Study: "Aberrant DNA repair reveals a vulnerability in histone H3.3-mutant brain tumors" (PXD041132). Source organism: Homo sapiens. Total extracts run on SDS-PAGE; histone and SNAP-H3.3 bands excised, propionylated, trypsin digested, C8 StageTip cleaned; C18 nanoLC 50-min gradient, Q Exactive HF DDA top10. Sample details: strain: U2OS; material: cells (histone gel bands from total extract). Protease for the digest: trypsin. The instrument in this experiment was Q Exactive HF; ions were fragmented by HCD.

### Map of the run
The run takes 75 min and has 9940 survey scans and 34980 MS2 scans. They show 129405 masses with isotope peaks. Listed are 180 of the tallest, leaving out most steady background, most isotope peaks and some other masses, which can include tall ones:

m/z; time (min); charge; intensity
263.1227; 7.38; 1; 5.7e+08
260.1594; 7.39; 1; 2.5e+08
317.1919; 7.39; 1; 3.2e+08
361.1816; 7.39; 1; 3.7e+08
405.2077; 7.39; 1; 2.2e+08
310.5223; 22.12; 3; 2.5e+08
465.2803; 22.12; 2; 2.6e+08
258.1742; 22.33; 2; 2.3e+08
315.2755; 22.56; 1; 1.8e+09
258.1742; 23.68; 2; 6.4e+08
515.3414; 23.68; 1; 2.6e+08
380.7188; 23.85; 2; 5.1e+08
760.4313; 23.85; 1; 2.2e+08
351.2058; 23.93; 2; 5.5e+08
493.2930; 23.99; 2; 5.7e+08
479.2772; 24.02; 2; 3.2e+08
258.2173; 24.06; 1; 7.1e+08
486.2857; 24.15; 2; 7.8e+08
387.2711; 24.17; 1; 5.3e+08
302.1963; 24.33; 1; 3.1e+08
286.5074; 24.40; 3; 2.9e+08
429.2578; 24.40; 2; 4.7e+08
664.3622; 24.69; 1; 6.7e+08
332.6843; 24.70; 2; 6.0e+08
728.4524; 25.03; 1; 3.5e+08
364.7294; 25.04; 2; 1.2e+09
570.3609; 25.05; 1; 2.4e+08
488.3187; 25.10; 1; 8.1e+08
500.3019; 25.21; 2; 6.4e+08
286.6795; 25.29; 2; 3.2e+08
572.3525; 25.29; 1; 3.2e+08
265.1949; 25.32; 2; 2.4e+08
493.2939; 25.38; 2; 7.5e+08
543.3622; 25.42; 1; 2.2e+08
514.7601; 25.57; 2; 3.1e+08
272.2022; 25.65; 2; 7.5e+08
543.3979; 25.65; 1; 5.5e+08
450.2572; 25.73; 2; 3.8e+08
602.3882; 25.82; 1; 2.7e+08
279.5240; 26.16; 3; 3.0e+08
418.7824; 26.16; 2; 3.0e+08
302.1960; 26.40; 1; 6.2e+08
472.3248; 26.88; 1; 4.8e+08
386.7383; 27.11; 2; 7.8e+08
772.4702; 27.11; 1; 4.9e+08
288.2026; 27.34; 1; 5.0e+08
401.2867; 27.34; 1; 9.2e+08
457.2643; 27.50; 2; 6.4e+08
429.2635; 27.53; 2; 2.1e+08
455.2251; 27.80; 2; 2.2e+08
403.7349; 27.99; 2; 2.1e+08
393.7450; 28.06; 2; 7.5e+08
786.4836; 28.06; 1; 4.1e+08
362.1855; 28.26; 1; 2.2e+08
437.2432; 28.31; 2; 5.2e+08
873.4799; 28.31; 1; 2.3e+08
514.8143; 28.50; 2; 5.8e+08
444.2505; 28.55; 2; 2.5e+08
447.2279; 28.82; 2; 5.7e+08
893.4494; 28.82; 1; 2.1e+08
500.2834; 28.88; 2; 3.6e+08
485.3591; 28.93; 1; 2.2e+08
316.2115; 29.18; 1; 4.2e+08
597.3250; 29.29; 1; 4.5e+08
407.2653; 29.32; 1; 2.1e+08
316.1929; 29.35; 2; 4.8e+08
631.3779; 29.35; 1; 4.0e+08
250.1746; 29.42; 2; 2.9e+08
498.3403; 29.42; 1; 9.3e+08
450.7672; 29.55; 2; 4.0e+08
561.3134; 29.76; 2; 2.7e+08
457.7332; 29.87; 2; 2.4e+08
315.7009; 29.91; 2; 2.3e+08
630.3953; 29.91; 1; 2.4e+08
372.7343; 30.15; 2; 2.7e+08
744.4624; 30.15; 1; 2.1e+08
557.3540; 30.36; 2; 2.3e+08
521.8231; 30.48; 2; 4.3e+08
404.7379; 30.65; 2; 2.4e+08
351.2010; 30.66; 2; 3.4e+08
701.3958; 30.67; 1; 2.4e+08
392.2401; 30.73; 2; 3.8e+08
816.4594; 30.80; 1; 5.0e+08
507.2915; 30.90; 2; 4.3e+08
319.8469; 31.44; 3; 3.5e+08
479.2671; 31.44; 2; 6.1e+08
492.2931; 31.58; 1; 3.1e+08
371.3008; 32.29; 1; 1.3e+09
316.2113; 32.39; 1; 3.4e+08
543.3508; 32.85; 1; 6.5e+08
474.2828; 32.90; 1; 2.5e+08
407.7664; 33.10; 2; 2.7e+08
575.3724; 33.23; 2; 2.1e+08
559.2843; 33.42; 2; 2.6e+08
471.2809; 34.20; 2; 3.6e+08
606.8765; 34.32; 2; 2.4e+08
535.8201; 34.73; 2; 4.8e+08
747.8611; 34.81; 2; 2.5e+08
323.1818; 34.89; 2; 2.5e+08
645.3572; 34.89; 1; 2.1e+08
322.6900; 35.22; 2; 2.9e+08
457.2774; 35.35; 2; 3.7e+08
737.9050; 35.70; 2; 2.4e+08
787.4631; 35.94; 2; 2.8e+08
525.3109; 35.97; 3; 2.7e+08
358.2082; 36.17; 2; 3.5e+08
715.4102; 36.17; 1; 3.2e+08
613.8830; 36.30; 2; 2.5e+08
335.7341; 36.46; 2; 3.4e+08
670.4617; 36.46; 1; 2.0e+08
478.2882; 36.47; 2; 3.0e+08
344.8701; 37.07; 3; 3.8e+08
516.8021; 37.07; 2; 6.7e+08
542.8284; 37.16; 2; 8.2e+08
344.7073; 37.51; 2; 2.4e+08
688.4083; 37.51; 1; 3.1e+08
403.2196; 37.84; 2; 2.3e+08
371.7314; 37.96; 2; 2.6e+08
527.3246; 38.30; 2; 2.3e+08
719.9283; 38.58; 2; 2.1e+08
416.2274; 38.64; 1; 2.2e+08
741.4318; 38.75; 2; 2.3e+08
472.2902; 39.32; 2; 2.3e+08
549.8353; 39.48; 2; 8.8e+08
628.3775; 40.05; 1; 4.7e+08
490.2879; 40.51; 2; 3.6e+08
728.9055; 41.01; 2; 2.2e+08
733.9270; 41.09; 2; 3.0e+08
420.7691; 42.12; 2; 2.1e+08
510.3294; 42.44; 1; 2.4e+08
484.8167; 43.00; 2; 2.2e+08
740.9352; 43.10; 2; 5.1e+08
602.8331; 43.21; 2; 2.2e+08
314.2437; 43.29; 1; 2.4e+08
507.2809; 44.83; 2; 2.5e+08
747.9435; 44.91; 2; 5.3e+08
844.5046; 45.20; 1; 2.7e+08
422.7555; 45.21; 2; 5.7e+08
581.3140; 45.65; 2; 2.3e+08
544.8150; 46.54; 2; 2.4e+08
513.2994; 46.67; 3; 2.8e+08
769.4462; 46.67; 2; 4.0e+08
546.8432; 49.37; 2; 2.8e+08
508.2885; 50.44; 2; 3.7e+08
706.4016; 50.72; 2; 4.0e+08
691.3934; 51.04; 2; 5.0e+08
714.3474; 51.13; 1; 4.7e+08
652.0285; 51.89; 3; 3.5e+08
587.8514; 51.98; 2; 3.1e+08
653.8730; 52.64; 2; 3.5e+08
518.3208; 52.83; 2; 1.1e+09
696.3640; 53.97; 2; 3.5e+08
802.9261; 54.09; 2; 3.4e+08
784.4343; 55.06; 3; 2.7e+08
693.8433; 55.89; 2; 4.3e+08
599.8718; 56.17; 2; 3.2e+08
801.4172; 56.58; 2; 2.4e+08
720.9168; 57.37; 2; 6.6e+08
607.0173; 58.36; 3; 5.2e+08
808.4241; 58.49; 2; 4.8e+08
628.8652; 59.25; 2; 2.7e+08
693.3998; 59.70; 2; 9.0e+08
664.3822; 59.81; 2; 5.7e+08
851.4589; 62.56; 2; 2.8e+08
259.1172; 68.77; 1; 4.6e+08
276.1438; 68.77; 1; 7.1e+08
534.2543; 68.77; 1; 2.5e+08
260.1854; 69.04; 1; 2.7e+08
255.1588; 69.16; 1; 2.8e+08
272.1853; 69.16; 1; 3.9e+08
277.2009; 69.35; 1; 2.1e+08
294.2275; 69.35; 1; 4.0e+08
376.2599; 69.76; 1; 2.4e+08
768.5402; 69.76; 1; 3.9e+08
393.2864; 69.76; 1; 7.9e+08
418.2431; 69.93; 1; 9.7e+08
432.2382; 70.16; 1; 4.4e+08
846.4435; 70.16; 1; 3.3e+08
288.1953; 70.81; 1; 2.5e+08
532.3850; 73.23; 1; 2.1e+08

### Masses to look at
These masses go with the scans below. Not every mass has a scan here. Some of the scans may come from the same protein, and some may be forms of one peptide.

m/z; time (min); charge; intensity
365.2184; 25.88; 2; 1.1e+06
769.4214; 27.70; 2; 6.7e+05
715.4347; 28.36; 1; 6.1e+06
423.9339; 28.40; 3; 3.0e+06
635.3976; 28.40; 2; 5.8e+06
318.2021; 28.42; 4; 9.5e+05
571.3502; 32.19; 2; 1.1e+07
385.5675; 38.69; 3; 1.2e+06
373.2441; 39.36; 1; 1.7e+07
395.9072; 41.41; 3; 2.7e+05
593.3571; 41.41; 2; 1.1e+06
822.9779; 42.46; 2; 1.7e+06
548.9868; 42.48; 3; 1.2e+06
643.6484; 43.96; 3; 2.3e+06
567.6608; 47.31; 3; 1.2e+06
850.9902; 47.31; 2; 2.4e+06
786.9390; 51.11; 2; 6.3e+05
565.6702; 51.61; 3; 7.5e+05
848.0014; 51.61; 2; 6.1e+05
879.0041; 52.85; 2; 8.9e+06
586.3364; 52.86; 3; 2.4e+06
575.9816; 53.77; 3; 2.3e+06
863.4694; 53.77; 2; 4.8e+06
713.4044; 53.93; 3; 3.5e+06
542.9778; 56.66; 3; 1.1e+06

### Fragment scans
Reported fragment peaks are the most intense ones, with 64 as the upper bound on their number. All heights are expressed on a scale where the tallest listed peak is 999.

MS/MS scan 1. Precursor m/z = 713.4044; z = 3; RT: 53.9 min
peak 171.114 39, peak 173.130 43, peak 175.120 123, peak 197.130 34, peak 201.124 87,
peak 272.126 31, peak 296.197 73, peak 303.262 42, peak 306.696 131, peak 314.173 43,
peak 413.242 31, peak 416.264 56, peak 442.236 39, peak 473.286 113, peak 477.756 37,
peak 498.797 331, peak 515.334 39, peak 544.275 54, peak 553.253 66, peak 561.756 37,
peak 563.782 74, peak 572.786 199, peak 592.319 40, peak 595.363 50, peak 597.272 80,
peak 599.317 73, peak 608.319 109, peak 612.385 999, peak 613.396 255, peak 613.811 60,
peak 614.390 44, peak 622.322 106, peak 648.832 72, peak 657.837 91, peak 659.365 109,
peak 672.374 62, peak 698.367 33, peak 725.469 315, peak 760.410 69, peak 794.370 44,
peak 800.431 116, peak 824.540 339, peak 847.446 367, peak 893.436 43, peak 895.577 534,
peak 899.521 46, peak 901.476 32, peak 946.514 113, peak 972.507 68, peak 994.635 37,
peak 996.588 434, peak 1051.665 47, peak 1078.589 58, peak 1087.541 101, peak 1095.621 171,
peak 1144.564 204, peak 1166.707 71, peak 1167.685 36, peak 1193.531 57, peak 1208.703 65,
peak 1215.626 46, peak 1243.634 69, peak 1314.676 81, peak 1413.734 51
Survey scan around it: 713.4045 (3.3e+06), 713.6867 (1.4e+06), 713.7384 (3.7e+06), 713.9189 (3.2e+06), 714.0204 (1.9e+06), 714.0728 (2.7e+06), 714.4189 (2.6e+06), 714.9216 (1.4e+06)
Suggested sequence: TTRK[Propionyl]EQTADGVAVIPVLQR, probability 90%
Fragment annotation: 171.11 int VA | 175.12 y1 | 197.13 int PV | 272.13 int DGV | 306.70 y5²⁺ | 314.17 int K[Propionyl]E | 416.26 y3 | 442.24 b7-H2O²⁺ | 477.76 b8-H2O²⁺ | 515.33 y4 | 544.28 b9²⁺ | 563.78 b10-H2O²⁺ | 572.79 b10²⁺ | 595.36 y5-NH3 | 612.39 y5 | 613.81 b11-NH3²⁺ | 622.32 b11²⁺ | 648.83 b12-H2O²⁺ | 657.84 b12²⁺ | 672.37 b5 | 698.37 b13-H2O²⁺ | 725.47 y6 | 800.43 b6 | 824.54 y7 | 895.58 y8 | 901.48 b7 | 972.51 b8 | 994.64 y9 | 1051.67 y10 | 1087.54 b9 | 1144.56 b10 | 1166.71 y11 | 1243.63 b11 | 1314.68 b12 | 1413.73 b13

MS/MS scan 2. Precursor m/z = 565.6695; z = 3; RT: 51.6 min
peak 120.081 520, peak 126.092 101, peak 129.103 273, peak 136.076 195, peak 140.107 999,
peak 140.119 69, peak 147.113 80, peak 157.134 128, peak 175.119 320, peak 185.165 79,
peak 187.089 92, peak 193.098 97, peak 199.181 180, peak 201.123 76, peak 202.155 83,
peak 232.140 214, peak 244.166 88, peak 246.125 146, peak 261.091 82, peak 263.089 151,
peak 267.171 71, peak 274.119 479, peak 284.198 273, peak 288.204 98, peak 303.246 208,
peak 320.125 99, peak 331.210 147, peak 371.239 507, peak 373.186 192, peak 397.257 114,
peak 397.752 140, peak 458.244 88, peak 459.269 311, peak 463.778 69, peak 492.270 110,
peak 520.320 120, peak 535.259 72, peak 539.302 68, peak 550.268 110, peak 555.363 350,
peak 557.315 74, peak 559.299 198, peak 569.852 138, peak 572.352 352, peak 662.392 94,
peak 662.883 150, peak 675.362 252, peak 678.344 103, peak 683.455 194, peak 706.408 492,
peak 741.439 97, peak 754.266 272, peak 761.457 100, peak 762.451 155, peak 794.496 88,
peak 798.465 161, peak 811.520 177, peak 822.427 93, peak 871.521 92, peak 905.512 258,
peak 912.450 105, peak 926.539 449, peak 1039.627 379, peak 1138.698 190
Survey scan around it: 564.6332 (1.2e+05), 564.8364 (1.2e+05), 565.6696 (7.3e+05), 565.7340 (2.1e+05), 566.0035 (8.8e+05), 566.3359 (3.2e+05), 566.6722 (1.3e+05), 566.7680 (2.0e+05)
Suggested sequence: VK[Propionyl]SWVIDQKK[Propionyl]PVR, probability 90%
Fragment annotation: 175.12 y1 | 267.17 b2-NH3 | 284.20 b2 | 371.24 y3 | 373.19 int SWV | 397.75 y6-NH3²⁺ | 458.24 int K[Propionyl]SW | 463.78 y7²⁺ | 520.32 y8²⁺ | 539.30 b4-H2O | 555.36 y4 | 557.32 b4 | 569.85 y9²⁺ | 662.88 b10²⁺ | 683.46 y5 | 706.41 y11²⁺ | 794.50 y6-NH3 | 798.47 y12²⁺ | 811.52 y6 | 926.54 y7 | 1039.63 y8 | 1138.70 y9

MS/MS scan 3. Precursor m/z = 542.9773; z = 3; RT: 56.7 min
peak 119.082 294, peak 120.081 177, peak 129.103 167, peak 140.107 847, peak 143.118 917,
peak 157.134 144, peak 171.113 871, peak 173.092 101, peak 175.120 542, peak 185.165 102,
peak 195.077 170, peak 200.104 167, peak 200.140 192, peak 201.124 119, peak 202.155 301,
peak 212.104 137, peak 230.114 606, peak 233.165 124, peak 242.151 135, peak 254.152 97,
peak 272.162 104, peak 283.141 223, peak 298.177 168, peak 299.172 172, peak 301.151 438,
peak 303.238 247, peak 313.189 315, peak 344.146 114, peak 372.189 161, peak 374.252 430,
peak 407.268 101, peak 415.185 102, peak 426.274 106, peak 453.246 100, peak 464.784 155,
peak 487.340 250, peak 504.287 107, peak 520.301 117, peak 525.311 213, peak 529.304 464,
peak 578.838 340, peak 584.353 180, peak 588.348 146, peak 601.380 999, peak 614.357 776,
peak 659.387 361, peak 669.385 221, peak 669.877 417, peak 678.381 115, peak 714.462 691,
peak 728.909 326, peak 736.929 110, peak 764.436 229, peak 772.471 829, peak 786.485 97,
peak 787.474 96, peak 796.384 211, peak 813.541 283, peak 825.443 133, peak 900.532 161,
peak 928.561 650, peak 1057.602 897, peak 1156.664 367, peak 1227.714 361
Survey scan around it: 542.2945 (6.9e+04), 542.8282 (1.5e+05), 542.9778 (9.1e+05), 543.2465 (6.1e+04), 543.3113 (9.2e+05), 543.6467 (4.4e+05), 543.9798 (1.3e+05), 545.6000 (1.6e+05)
Suggested sequence: VATQAVEDVLNIAKR, probability 99%
Fragment annotation: 143.12 a2 | 171.11 b2 | 173.09 int AT | 175.12 y1 | 200.10 int QA | 200.14 int AK | 212.10 int TQ-H2O | 230.11 int TQ | 254.15 b3-H2O | 272.16 b3 | 283.14 int ATQ-H2O | 299.17 int QAV | 301.15 int ATQ | 344.15 int VED | 372.19 int ATQA | 374.25 y3 | 407.27 y7²⁺ | 415.19 int AVED | 453.25 b5-H2O | 464.78 y8²⁺ | 487.34 y4 | 520.30 y9-H2O²⁺ | 529.30 y9²⁺ | 578.84 y10²⁺ | 584.35 y5-NH3 | 601.38 y5 | 614.36 y11²⁺ | 669.39 y12-H2O²⁺ | 669.88 y12-NH3²⁺ | 678.38 y12²⁺ | 714.46 y6 | 728.91 y13²⁺ | 764.44 y14²⁺ | 796.38 b8-H2O | 813.54 y7 | 928.56 y8 | 1057.60 y9 | 1156.66 y10 | 1227.71 y11

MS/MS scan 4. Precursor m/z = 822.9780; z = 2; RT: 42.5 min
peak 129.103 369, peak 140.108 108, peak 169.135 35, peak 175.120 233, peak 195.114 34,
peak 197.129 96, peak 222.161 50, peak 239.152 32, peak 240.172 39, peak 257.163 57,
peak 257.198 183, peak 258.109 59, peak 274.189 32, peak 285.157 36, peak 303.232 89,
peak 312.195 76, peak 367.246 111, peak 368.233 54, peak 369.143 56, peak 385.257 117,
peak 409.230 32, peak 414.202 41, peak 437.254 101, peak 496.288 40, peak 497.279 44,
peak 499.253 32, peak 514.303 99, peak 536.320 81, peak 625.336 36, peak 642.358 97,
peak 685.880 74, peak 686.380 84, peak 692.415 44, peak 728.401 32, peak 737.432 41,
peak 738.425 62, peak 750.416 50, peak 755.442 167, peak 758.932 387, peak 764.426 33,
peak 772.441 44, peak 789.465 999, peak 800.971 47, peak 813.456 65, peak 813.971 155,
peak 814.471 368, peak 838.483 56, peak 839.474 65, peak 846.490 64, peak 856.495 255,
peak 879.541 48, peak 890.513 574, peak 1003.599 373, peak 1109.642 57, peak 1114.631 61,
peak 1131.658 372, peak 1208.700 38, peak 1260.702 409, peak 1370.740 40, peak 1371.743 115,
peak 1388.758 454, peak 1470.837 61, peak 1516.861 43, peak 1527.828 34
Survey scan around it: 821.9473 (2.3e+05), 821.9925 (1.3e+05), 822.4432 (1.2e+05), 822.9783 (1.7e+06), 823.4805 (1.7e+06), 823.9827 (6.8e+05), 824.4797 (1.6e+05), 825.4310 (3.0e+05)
Suggested sequence: KKQEQLTPGVVYVR, probability 99%
Fragment annotation: 175.12 y1 | 240.17 b2-NH3 | 257.16 y2-NH3 | 257.20 b2 | 258.11 int QE | 274.19 y2 | 312.20 int LTP | 367.25 b3-H2O | 368.23 b3-NH3 | 385.26 b3 | 437.25 y3 | 496.29 b4-H2O | 497.28 b4-NH3 | 499.25 int QEQL | 514.30 b4 | 536.32 y4 | 625.34 b5-NH3 | 642.36 b5 | 685.88 y12-H2O²⁺ | 686.38 y12-H2O²⁺ iso1 | 692.42 y6 | 737.43 b6-H2O | 738.43 b6-NH3 | 750.42 y13-NH3²⁺ | 755.44 b6 | 758.93 y13²⁺ | 772.44 y7-NH3 | 789.47 y7 | 813.97 precursor-H2O²⁺ | 814.47 precursor-NH3²⁺ | 838.48 b7-H2O | 839.47 b7-NH3 | 856.50 b7 | 890.51 y8 | 1003.60 y9 | 1109.64 b10 | 1114.63 y10-NH3 | 1131.66 y10 | 1208.70 b11 | 1260.70 y11 | 1370.74 y12-H2O | 1388.76 y12 | 1470.84 b13 | 1516.86 y13

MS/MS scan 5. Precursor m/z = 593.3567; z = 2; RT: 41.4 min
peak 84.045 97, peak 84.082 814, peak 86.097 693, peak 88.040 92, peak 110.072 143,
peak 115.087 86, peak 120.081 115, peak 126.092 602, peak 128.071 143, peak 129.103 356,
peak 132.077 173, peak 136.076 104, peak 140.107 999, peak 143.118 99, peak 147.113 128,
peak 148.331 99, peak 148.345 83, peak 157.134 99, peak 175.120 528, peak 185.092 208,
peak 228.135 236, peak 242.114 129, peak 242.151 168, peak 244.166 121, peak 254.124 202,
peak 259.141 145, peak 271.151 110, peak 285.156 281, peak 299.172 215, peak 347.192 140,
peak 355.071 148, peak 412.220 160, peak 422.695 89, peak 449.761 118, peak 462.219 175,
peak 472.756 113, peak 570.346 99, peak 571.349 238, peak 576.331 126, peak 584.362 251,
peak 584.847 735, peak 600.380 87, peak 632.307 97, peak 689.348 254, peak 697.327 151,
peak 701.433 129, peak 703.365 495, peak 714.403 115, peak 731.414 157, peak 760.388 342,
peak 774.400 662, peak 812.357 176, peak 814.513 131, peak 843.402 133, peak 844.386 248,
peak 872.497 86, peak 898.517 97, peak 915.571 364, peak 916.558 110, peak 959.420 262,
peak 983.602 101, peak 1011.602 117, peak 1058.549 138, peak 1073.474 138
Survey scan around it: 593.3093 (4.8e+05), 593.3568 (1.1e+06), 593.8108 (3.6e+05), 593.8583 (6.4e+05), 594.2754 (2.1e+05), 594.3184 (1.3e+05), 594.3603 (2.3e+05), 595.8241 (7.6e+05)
Suggested sequence: NRTLTQK[Propionyl]LR, probability 90%
Fragment annotation: 84.05 immonium Q-NH3 | 86.10 immonium L/I | 175.12 y1 | 254.12 b2-NH3 | 271.15 b2 | 285.16 b5-NH3²⁺ | 449.76 b7²⁺ | 584.36 precursor-H2O²⁺ | 584.85 precursor-NH3²⁺ | 600.38 y4 | 701.43 y5 | 714.40 b6 | 814.51 y6 | 898.52 b7 | 915.57 y7 | 983.60 a8 | 1011.60 b8

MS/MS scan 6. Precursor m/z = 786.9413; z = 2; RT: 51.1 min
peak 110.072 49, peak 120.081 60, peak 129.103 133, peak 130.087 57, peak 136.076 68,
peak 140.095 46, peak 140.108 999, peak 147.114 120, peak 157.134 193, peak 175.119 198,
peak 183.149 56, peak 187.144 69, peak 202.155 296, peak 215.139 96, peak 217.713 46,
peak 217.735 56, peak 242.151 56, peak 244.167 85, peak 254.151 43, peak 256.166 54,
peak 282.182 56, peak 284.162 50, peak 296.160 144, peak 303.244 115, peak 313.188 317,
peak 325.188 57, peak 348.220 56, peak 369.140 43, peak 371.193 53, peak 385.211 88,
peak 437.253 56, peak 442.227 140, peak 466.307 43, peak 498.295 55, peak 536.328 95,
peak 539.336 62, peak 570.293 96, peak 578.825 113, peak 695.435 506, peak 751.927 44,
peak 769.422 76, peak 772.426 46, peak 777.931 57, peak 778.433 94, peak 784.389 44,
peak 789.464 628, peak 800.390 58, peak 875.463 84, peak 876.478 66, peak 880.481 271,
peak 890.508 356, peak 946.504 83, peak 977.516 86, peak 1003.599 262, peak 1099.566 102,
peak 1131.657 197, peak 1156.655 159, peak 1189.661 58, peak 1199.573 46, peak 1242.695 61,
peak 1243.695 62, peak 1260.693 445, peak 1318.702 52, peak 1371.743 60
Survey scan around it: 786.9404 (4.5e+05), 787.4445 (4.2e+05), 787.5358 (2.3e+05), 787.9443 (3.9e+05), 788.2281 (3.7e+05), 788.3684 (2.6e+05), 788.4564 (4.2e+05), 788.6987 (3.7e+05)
Against scan 4, the neutral mass is about 72.07 Da lighter. Recurring here: that scan's y1, y3, y4, y7, y8, y9, y10 and y11. Moved by the same mass: that scan's b3 to 313.19 (b2 here), b4 to 442.23 (b3 here), b5 to 570.29 (b4 here).
Suggested sequence: K[Propionyl]QEQLTPGVVYVR, probability 90%
Fragment annotation: 136.08 immonium Y | 157.13 a1 | 175.12 y1 | 187.14 int LT-CO | 215.14 int LT | 242.15 int QL | 254.15 int PGV | 256.17 int GVV | 296.16 b2-NH3 | 313.19 b2 | 371.19 int EQL | 437.25 y3 | 442.23 b3 | 536.33 y4 | 570.29 b4 | 772.43 y7-NH3 | 777.93 precursor-H2O²⁺ | 778.43 precursor-NH3²⁺ | 789.46 y7 | 890.51 y8 | 1003.60 y9 | 1131.66 y10 | 1242.70 y11-H2O | 1243.70 y11-H2O iso1 | 1260.69 y11 | 1371.74 y12-NH3

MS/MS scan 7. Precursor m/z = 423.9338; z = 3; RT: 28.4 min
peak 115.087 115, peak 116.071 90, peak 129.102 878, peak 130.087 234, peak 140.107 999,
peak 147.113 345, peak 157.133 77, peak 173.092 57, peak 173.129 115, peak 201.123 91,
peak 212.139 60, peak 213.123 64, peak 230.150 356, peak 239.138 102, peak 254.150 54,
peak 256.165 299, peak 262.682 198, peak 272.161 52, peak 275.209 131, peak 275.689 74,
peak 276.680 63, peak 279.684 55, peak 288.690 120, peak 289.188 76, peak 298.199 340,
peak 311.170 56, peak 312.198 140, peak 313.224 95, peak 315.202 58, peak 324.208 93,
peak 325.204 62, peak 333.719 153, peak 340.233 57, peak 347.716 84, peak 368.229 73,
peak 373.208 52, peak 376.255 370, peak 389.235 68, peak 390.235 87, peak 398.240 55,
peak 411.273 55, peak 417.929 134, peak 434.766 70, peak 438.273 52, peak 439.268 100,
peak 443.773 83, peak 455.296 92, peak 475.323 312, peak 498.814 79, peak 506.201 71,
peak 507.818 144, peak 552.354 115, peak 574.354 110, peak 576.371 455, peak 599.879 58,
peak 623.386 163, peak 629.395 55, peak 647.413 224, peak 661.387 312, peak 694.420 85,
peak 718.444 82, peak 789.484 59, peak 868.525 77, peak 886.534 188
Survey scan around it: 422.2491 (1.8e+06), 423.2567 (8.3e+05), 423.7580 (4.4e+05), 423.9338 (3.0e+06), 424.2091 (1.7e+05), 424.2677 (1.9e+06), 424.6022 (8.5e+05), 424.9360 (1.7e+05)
Suggested sequence: AKLANPSIVTKK, probability 95%
Fragment annotation: 129.10 y1-H2O | 130.09 y1-NH3 | 147.11 y1 | 275.21 y2 | 313.22 b3 | 376.26 y3 | 389.24 b8-H2O²⁺ | 398.24 b8²⁺ | 417.93 precursor-H2O³⁺ | 434.77 y8-H2O²⁺ | 443.77 y8²⁺ | 475.32 y4 | 599.88 y11²⁺ | 868.53 y8-H2O | 886.53 y8

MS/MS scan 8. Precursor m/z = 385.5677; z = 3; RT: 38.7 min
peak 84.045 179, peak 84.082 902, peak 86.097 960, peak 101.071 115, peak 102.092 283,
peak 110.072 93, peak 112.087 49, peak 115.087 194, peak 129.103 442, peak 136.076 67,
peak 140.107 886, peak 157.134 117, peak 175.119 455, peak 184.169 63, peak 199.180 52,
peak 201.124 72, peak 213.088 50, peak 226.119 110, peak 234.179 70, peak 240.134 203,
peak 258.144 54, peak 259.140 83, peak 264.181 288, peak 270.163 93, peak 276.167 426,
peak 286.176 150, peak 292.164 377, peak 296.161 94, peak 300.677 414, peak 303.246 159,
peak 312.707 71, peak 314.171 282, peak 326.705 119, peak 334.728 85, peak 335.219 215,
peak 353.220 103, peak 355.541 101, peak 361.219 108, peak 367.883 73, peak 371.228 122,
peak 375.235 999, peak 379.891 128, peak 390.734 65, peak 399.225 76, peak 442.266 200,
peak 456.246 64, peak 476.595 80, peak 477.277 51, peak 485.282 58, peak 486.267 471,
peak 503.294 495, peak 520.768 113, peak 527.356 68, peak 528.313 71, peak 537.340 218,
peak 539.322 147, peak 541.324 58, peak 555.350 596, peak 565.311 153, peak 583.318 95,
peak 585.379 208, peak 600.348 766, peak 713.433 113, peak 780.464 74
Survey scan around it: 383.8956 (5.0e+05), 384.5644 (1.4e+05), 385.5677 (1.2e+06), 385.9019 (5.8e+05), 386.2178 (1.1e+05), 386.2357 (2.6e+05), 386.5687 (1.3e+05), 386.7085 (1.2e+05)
Suggested sequence: KEK[Propionyl]LPQVTR, probability 80% / K[Propionyl]EKLPQVTR, probability 5%
Fragment annotation (first sequence): 84.05 immonium E-H2O | 84.08 immonium K-NH3 | 86.10 immonium L/I | 101.07 immonium Q | 112.09 immonium R-NH3 | 175.12 y1 | 201.12 int VT | 226.12 int PQ | 240.13 b2-H2O | 258.14 b2 | 259.14 y2-NH3 | 276.17 y2 | 286.18 int EK[Propionyl]-CO | 292.16 y5-NH3²⁺ | 296.16 int EK[Propionyl]-H2O | 300.68 y5²⁺ | 314.17 int EK[Propionyl] | 326.71 b5²⁺ | 375.24 y3 | 379.89 precursor-NH3³⁺ | 390.73 b6²⁺ | 442.27 b3 | 485.28 y4-H2O | 486.27 y4-NH3 | 503.29 y4 | 527.36 a4 | 537.34 b4-H2O | 555.35 b4 | 583.32 y5-NH3 | 600.35 y5 | 713.43 y6 | 780.46 b6

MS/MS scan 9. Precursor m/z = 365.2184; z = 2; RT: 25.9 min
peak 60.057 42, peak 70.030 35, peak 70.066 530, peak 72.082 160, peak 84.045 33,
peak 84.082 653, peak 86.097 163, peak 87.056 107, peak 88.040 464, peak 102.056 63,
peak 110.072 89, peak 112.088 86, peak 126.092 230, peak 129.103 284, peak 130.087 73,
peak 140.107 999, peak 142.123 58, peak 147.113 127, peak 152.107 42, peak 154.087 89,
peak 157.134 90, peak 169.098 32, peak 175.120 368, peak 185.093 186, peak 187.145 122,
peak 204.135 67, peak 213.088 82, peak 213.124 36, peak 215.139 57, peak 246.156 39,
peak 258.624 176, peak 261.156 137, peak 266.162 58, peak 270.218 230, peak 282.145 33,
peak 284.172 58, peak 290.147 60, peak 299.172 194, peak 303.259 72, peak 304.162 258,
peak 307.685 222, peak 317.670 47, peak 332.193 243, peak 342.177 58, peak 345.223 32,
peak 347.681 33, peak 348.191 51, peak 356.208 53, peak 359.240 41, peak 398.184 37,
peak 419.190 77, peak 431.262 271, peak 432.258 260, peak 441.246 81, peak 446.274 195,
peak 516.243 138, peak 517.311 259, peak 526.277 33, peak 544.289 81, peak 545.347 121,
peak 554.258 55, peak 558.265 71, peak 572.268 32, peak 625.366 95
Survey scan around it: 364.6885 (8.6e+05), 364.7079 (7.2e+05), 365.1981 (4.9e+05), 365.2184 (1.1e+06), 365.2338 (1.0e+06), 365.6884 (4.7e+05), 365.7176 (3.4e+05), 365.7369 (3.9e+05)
Suggested sequence: NK[Propionyl]VAGGK, probability 90%
Fragment annotation: 72.08 immonium V | 84.08 immonium K-NH3 | 87.06 a1 | 129.10 y1-H2O | 130.09 y1-NH3 | 147.11 y1 | 204.14 y2 | 261.16 y3 | 282.15 b2-NH3 | 299.17 b2 | 332.19 y4 | 356.21 precursor-H2O²⁺ | 431.26 y5

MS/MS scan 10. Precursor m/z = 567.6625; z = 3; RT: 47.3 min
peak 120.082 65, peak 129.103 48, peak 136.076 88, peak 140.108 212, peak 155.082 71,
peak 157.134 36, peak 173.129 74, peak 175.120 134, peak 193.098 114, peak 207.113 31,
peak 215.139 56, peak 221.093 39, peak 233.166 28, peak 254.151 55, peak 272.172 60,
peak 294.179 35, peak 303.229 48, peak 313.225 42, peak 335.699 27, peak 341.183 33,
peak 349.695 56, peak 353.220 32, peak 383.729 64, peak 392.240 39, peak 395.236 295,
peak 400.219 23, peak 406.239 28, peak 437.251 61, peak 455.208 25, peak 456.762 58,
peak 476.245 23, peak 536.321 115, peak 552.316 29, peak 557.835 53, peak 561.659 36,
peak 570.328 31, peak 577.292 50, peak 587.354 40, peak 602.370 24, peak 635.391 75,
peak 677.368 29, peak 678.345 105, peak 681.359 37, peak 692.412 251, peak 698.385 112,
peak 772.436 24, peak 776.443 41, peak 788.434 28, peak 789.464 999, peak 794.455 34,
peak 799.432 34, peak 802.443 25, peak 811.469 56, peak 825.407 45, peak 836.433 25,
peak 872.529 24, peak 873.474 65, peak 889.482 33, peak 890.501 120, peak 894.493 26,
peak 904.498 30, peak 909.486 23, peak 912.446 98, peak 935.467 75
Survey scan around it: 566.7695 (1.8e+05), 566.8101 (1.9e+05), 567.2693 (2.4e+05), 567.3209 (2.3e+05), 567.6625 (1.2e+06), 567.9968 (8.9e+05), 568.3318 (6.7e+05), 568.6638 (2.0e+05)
Relative to scan 4, this peptide measures about 56.02 Da heavier. Recurring here: scan 4's y1, y3, y4, y6 and y7. Moved by the same mass: that scan's b2 to 313.23, b4 to 570.33, b5 to 698.39, b6 to 811.47.
Suggested sequence: KK[Propionyl]QEQLTPGVVYVR, probability 85% / K[Propionyl]KQEQLTPGVVYVR, probability 5%
Fragment annotation (first sequence): 136.08 immonium Y | 155.08 int PG | 175.12 y1 | 215.14 int LT | 254.15 int PGV | 313.23 b2 | 341.18 b5-NH3²⁺ | 349.70 b5²⁺ | 353.22 int PGVV | 395.24 y7²⁺ | 406.24 b6²⁺ | 437.25 y3 | 456.76 b7²⁺ | 536.32 y4 | 552.32 b4-H2O | 561.66 precursor-H2O³⁺ | 570.33 b4 | 635.39 y5 | 681.36 b5-NH3 | 692.41 y6 | 698.39 b5 | 772.44 y7-NH3 | 789.46 y7 | 811.47 b6

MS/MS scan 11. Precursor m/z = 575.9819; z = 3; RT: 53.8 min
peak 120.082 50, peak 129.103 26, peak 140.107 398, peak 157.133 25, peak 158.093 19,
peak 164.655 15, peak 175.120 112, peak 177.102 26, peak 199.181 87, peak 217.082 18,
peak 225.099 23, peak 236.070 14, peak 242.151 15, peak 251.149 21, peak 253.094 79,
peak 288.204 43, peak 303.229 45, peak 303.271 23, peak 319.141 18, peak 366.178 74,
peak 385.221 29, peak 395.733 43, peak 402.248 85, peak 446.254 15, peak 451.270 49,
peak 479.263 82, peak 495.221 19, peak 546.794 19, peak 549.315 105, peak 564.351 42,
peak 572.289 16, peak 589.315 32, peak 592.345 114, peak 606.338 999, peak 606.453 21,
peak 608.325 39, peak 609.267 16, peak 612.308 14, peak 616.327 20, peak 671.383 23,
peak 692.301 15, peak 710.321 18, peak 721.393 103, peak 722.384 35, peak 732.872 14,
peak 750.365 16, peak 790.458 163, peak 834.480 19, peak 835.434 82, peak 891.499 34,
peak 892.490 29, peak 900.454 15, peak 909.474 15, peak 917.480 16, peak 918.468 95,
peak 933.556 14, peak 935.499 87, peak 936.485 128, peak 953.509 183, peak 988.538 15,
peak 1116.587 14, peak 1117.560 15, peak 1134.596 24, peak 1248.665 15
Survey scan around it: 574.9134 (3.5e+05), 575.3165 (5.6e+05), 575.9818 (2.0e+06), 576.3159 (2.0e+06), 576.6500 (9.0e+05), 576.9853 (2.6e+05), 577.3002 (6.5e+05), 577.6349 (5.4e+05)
Suggested sequence: LIDHLENTK[Propionyl]GFNLR, probability 90%
Fragment annotation: 120.08 immonium F | 158.09 y1-NH3 | 175.12 y1 | 199.18 a2 | 225.10 int DH-CO | 242.15 int K[Propionyl]G | 251.15 int HL | 253.09 int DH | 288.20 y2 | 319.14 int GFN | 366.18 int IDH | 385.22 y3-NH3 | 395.73 y6²⁺ | 402.25 y3 | 446.25 y7²⁺ | 451.27 a4 | 479.26 b4 | 495.22 int DHLE | 549.32 y4 | 564.35 a5 | 589.32 b10²⁺ | 592.35 b5 | 606.34 y5 | 721.39 b6 | 790.46 y6 | 835.43 b7 | 891.50 y7 | 918.47 b8-H2O | 936.49 b8 | 1116.59 y9-H2O | 1117.56 y9-NH3 | 1134.60 y9

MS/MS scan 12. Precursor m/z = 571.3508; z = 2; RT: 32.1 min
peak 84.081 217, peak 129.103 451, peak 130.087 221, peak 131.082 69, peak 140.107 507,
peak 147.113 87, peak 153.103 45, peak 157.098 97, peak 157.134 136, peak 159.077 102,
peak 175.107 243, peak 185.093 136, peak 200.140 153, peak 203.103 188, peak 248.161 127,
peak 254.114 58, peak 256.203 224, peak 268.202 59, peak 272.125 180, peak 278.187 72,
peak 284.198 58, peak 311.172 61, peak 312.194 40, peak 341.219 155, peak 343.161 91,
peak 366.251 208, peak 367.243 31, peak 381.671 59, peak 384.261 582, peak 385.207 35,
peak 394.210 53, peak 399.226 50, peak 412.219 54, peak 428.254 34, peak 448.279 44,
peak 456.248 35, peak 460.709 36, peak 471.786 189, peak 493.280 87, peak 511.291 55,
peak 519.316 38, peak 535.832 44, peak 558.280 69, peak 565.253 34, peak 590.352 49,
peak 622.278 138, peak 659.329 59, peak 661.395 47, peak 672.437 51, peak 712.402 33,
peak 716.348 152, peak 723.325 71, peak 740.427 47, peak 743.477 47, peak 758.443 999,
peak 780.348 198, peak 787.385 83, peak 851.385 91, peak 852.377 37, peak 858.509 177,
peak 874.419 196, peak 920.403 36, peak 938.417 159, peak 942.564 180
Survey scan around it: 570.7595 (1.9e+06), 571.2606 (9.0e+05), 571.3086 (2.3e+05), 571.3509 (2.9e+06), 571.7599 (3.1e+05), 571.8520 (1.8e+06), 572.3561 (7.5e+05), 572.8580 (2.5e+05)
Relative to scan 7, the neutral mass is about 128.09 Da lighter. The peaks in common include that scan's y1. Shifted by that mass, divided by the ion's charge: that scan's y3 to 248.16 (y2 here), y8 to 758.44 (y7 here), y11²⁺ to 535.83 (y10²⁺ here).
Suggested sequence: AKLANPSIVTK, probability 60% / AKLAPNSIVTK, probability 35%
Fragment annotation (first sequence): 84.08 immonium K-NH3 | 129.10 y1-H2O | 130.09 y1-NH3 | 147.11 y1 | 200.14 b2 | 248.16 y2 | 366.25 b4-H2O | 384.26 b4 | 412.22 int NPSI | 471.79 y9²⁺ | 535.83 y10²⁺ | 740.43 y7-H2O | 758.44 y7 | 942.56 y9

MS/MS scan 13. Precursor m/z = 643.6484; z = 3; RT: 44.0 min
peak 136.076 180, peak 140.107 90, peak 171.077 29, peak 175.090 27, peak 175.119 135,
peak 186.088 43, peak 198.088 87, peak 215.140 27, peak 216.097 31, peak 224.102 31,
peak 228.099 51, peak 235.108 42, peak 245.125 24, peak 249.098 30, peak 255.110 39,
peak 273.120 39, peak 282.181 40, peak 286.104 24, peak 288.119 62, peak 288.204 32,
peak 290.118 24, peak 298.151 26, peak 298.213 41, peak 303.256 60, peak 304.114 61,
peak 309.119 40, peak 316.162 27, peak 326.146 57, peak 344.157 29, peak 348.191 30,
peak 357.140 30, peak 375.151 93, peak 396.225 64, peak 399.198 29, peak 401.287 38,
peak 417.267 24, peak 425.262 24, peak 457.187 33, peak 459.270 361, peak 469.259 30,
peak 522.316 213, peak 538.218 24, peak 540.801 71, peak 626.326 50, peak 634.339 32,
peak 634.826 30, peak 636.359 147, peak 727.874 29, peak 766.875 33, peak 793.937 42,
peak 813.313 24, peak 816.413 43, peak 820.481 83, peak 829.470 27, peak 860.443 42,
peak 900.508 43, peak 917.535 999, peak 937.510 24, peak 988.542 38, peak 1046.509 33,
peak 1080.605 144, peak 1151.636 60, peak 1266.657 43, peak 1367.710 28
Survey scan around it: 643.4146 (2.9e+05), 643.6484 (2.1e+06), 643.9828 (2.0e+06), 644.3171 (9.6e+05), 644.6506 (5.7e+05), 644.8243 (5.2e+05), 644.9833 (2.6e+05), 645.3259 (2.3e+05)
Suggested sequence: GAGSAMSTDAYPK[Propionyl]NPHLR, probability 90%
Fragment annotation: 136.08 immonium Y | 175.12 y1 | 186.09 b3 | 198.09 int AGS-H2O | 216.10 int AGS | 235.11 int AY | 245.13 a4 | 255.11 b4-H2O | 273.12 b4 | 282.18 int PK[Propionyl] | 286.10 int STD-H2O | 288.12 int TDA | 288.20 y2 | 290.12 int SAM | 304.11 int STD | 316.16 a5 | 326.15 b5-H2O | 344.16 b5 | 375.15 int STDA | 396.23 int PK[Propionyl]N | 425.26 y3 | 457.19 b6-H2O | 459.27 y7²⁺ | 522.32 y4 | 540.80 y8²⁺ | 636.36 y5 | 727.87 y12²⁺ | 820.48 y6 | 900.51 y7-NH3 | 917.54 y7 | 1080.61 y8 | 1151.64 y9 | 1266.66 y10 | 1367.71 y11

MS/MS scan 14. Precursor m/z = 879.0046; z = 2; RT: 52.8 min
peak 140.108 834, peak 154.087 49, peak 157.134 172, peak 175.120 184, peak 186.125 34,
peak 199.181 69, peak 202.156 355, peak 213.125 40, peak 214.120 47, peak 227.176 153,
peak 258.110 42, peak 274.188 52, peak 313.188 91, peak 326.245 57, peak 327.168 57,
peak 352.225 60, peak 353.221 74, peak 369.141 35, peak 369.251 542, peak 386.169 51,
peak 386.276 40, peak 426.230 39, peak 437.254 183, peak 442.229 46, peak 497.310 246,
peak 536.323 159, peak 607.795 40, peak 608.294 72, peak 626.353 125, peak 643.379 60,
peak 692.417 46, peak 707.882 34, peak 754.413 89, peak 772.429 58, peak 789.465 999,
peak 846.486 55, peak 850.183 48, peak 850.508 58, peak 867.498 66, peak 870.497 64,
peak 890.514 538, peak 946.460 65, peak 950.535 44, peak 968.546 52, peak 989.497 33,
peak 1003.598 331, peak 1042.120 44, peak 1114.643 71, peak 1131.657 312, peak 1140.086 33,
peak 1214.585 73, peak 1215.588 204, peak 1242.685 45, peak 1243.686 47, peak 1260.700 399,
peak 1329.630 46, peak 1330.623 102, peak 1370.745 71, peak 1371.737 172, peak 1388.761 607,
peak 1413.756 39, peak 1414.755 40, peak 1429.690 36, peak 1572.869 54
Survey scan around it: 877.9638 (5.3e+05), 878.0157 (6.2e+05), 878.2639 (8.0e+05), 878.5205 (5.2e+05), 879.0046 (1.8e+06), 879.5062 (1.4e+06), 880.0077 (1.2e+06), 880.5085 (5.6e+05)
Compared with scan 10, this peptide measures about 56.03 Da heavier. Recurring here: that scan's y1, y3, y4, y6 and y7. Shifted by that mass: that scan's b2 to 369.25, b4 to 626.35, b5 to 754.41, b6 to 867.50.
Suggested sequence: K[Propionyl]K[Propionyl]QEQLTPGVVYVR, probability 90%
Fragment annotation: 157.13 a1 | 175.12 y1 | 258.11 int QE | 274.19 y2 | 313.19 int K[Propionyl]Q | 352.23 b2-NH3 | 353.22 int PGVV | 369.25 b2 | 386.17 int QEQ | 437.25 y3 | 442.23 int K[Propionyl]QE | 497.31 b3 | 536.32 y4 | 626.35 b4 | 692.42 y6 | 754.41 b5 | 789.47 y7 | 867.50 b6 | 870.50 precursor-NH3²⁺ | 890.51 y8 | 950.54 b7-H2O | 968.55 b7 | 1003.60 y9 | 1131.66 y10 | 1242.69 y11-H2O | 1243.69 y11-H2O iso1 | 1260.70 y11 | 1370.75 y12-H2O | 1371.74 y12-NH3 | 1388.76 y12 | 1572.87 y13

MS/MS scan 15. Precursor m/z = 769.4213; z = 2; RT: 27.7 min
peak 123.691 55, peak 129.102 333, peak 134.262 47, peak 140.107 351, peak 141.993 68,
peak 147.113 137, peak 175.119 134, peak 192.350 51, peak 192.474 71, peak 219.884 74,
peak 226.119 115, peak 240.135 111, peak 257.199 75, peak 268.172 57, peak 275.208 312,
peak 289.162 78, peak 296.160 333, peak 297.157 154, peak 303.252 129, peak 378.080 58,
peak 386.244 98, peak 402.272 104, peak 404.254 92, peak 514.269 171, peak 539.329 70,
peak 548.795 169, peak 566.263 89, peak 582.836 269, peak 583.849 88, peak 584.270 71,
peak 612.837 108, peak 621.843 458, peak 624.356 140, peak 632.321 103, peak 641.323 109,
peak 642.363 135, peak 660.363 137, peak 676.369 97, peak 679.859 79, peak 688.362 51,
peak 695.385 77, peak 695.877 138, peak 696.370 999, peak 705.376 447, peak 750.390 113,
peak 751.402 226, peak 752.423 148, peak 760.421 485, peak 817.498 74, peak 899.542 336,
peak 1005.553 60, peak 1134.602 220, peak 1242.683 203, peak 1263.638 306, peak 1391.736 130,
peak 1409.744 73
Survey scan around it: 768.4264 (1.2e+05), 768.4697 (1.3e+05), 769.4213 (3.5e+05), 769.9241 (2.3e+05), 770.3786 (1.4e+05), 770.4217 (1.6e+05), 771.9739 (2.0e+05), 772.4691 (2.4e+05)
Suggested sequence: no reliable match

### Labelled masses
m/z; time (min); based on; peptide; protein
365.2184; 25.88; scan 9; NK[Propionyl]VAGGK; DDX47
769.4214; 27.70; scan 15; unknown; -
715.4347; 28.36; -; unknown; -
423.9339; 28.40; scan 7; AKLANPSIVTKK; REV3L
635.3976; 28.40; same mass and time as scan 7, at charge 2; AKLANPSIVTKK; REV3L
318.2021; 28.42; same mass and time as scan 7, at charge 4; AKLANPSIVTKK; REV3L
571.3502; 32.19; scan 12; AKLANPSIVTK (uncertain); REV3L, if the peptide is right
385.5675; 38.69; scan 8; KEK[Propionyl]LPQVTR (site uncertain); ACTL6A
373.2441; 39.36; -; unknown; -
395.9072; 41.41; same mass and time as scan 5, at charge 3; NRTLTQK[Propionyl]LR; NIFK
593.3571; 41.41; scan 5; NRTLTQK[Propionyl]LR; NIFK
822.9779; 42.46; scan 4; KKQEQLTPGVVYVR; NIFK
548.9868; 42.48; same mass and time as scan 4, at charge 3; KKQEQLTPGVVYVR; NIFK
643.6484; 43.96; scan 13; GAGSAMSTDAYPK[Propionyl]NPHLR; SNAP29
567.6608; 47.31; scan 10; KK[Propionyl]QEQLTPGVVYVR (site uncertain); NIFK
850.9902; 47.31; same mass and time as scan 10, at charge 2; KK[Propionyl]QEQLTPGVVYVR (site uncertain); NIFK
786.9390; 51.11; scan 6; K[Propionyl]QEQLTPGVVYVR; NIFK
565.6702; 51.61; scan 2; VK[Propionyl]SWVIDQKK[Propionyl]PVR; OLA1
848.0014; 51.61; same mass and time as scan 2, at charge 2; VK[Propionyl]SWVIDQKK[Propionyl]PVR; OLA1
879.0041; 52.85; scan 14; K[Propionyl]K[Propionyl]QEQLTPGVVYVR; NIFK
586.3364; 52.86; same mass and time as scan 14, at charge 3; K[Propionyl]K[Propionyl]QEQLTPGVVYVR; NIFK
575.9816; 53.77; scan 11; LIDHLENTK[Propionyl]GFNLR; DDX47
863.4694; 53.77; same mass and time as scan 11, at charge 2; LIDHLENTK[Propionyl]GFNLR; DDX47
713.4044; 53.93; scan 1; TTRK[Propionyl]EQTADGVAVIPVLQR; NUDT5
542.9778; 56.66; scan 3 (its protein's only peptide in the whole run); VATQAVEDVLNIAKR; NADK2 (rests on one peptide)

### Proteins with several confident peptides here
- Scans 4, 5, 6, 10 and 14: 3 peptides of MKI67 FHA domain-interacting nucleolar phosphoprotein (NIFK, Q9BYG3). These scans cover residues 37-50 and 152-160 of its 293 residues.
- Scans 9 and 11: 2 peptides of Probable ATP-dependent RNA helicase DDX47 (DDX47, Q9H0S4). These scans cover residues 153-166 and 442-448 of its 455 residues.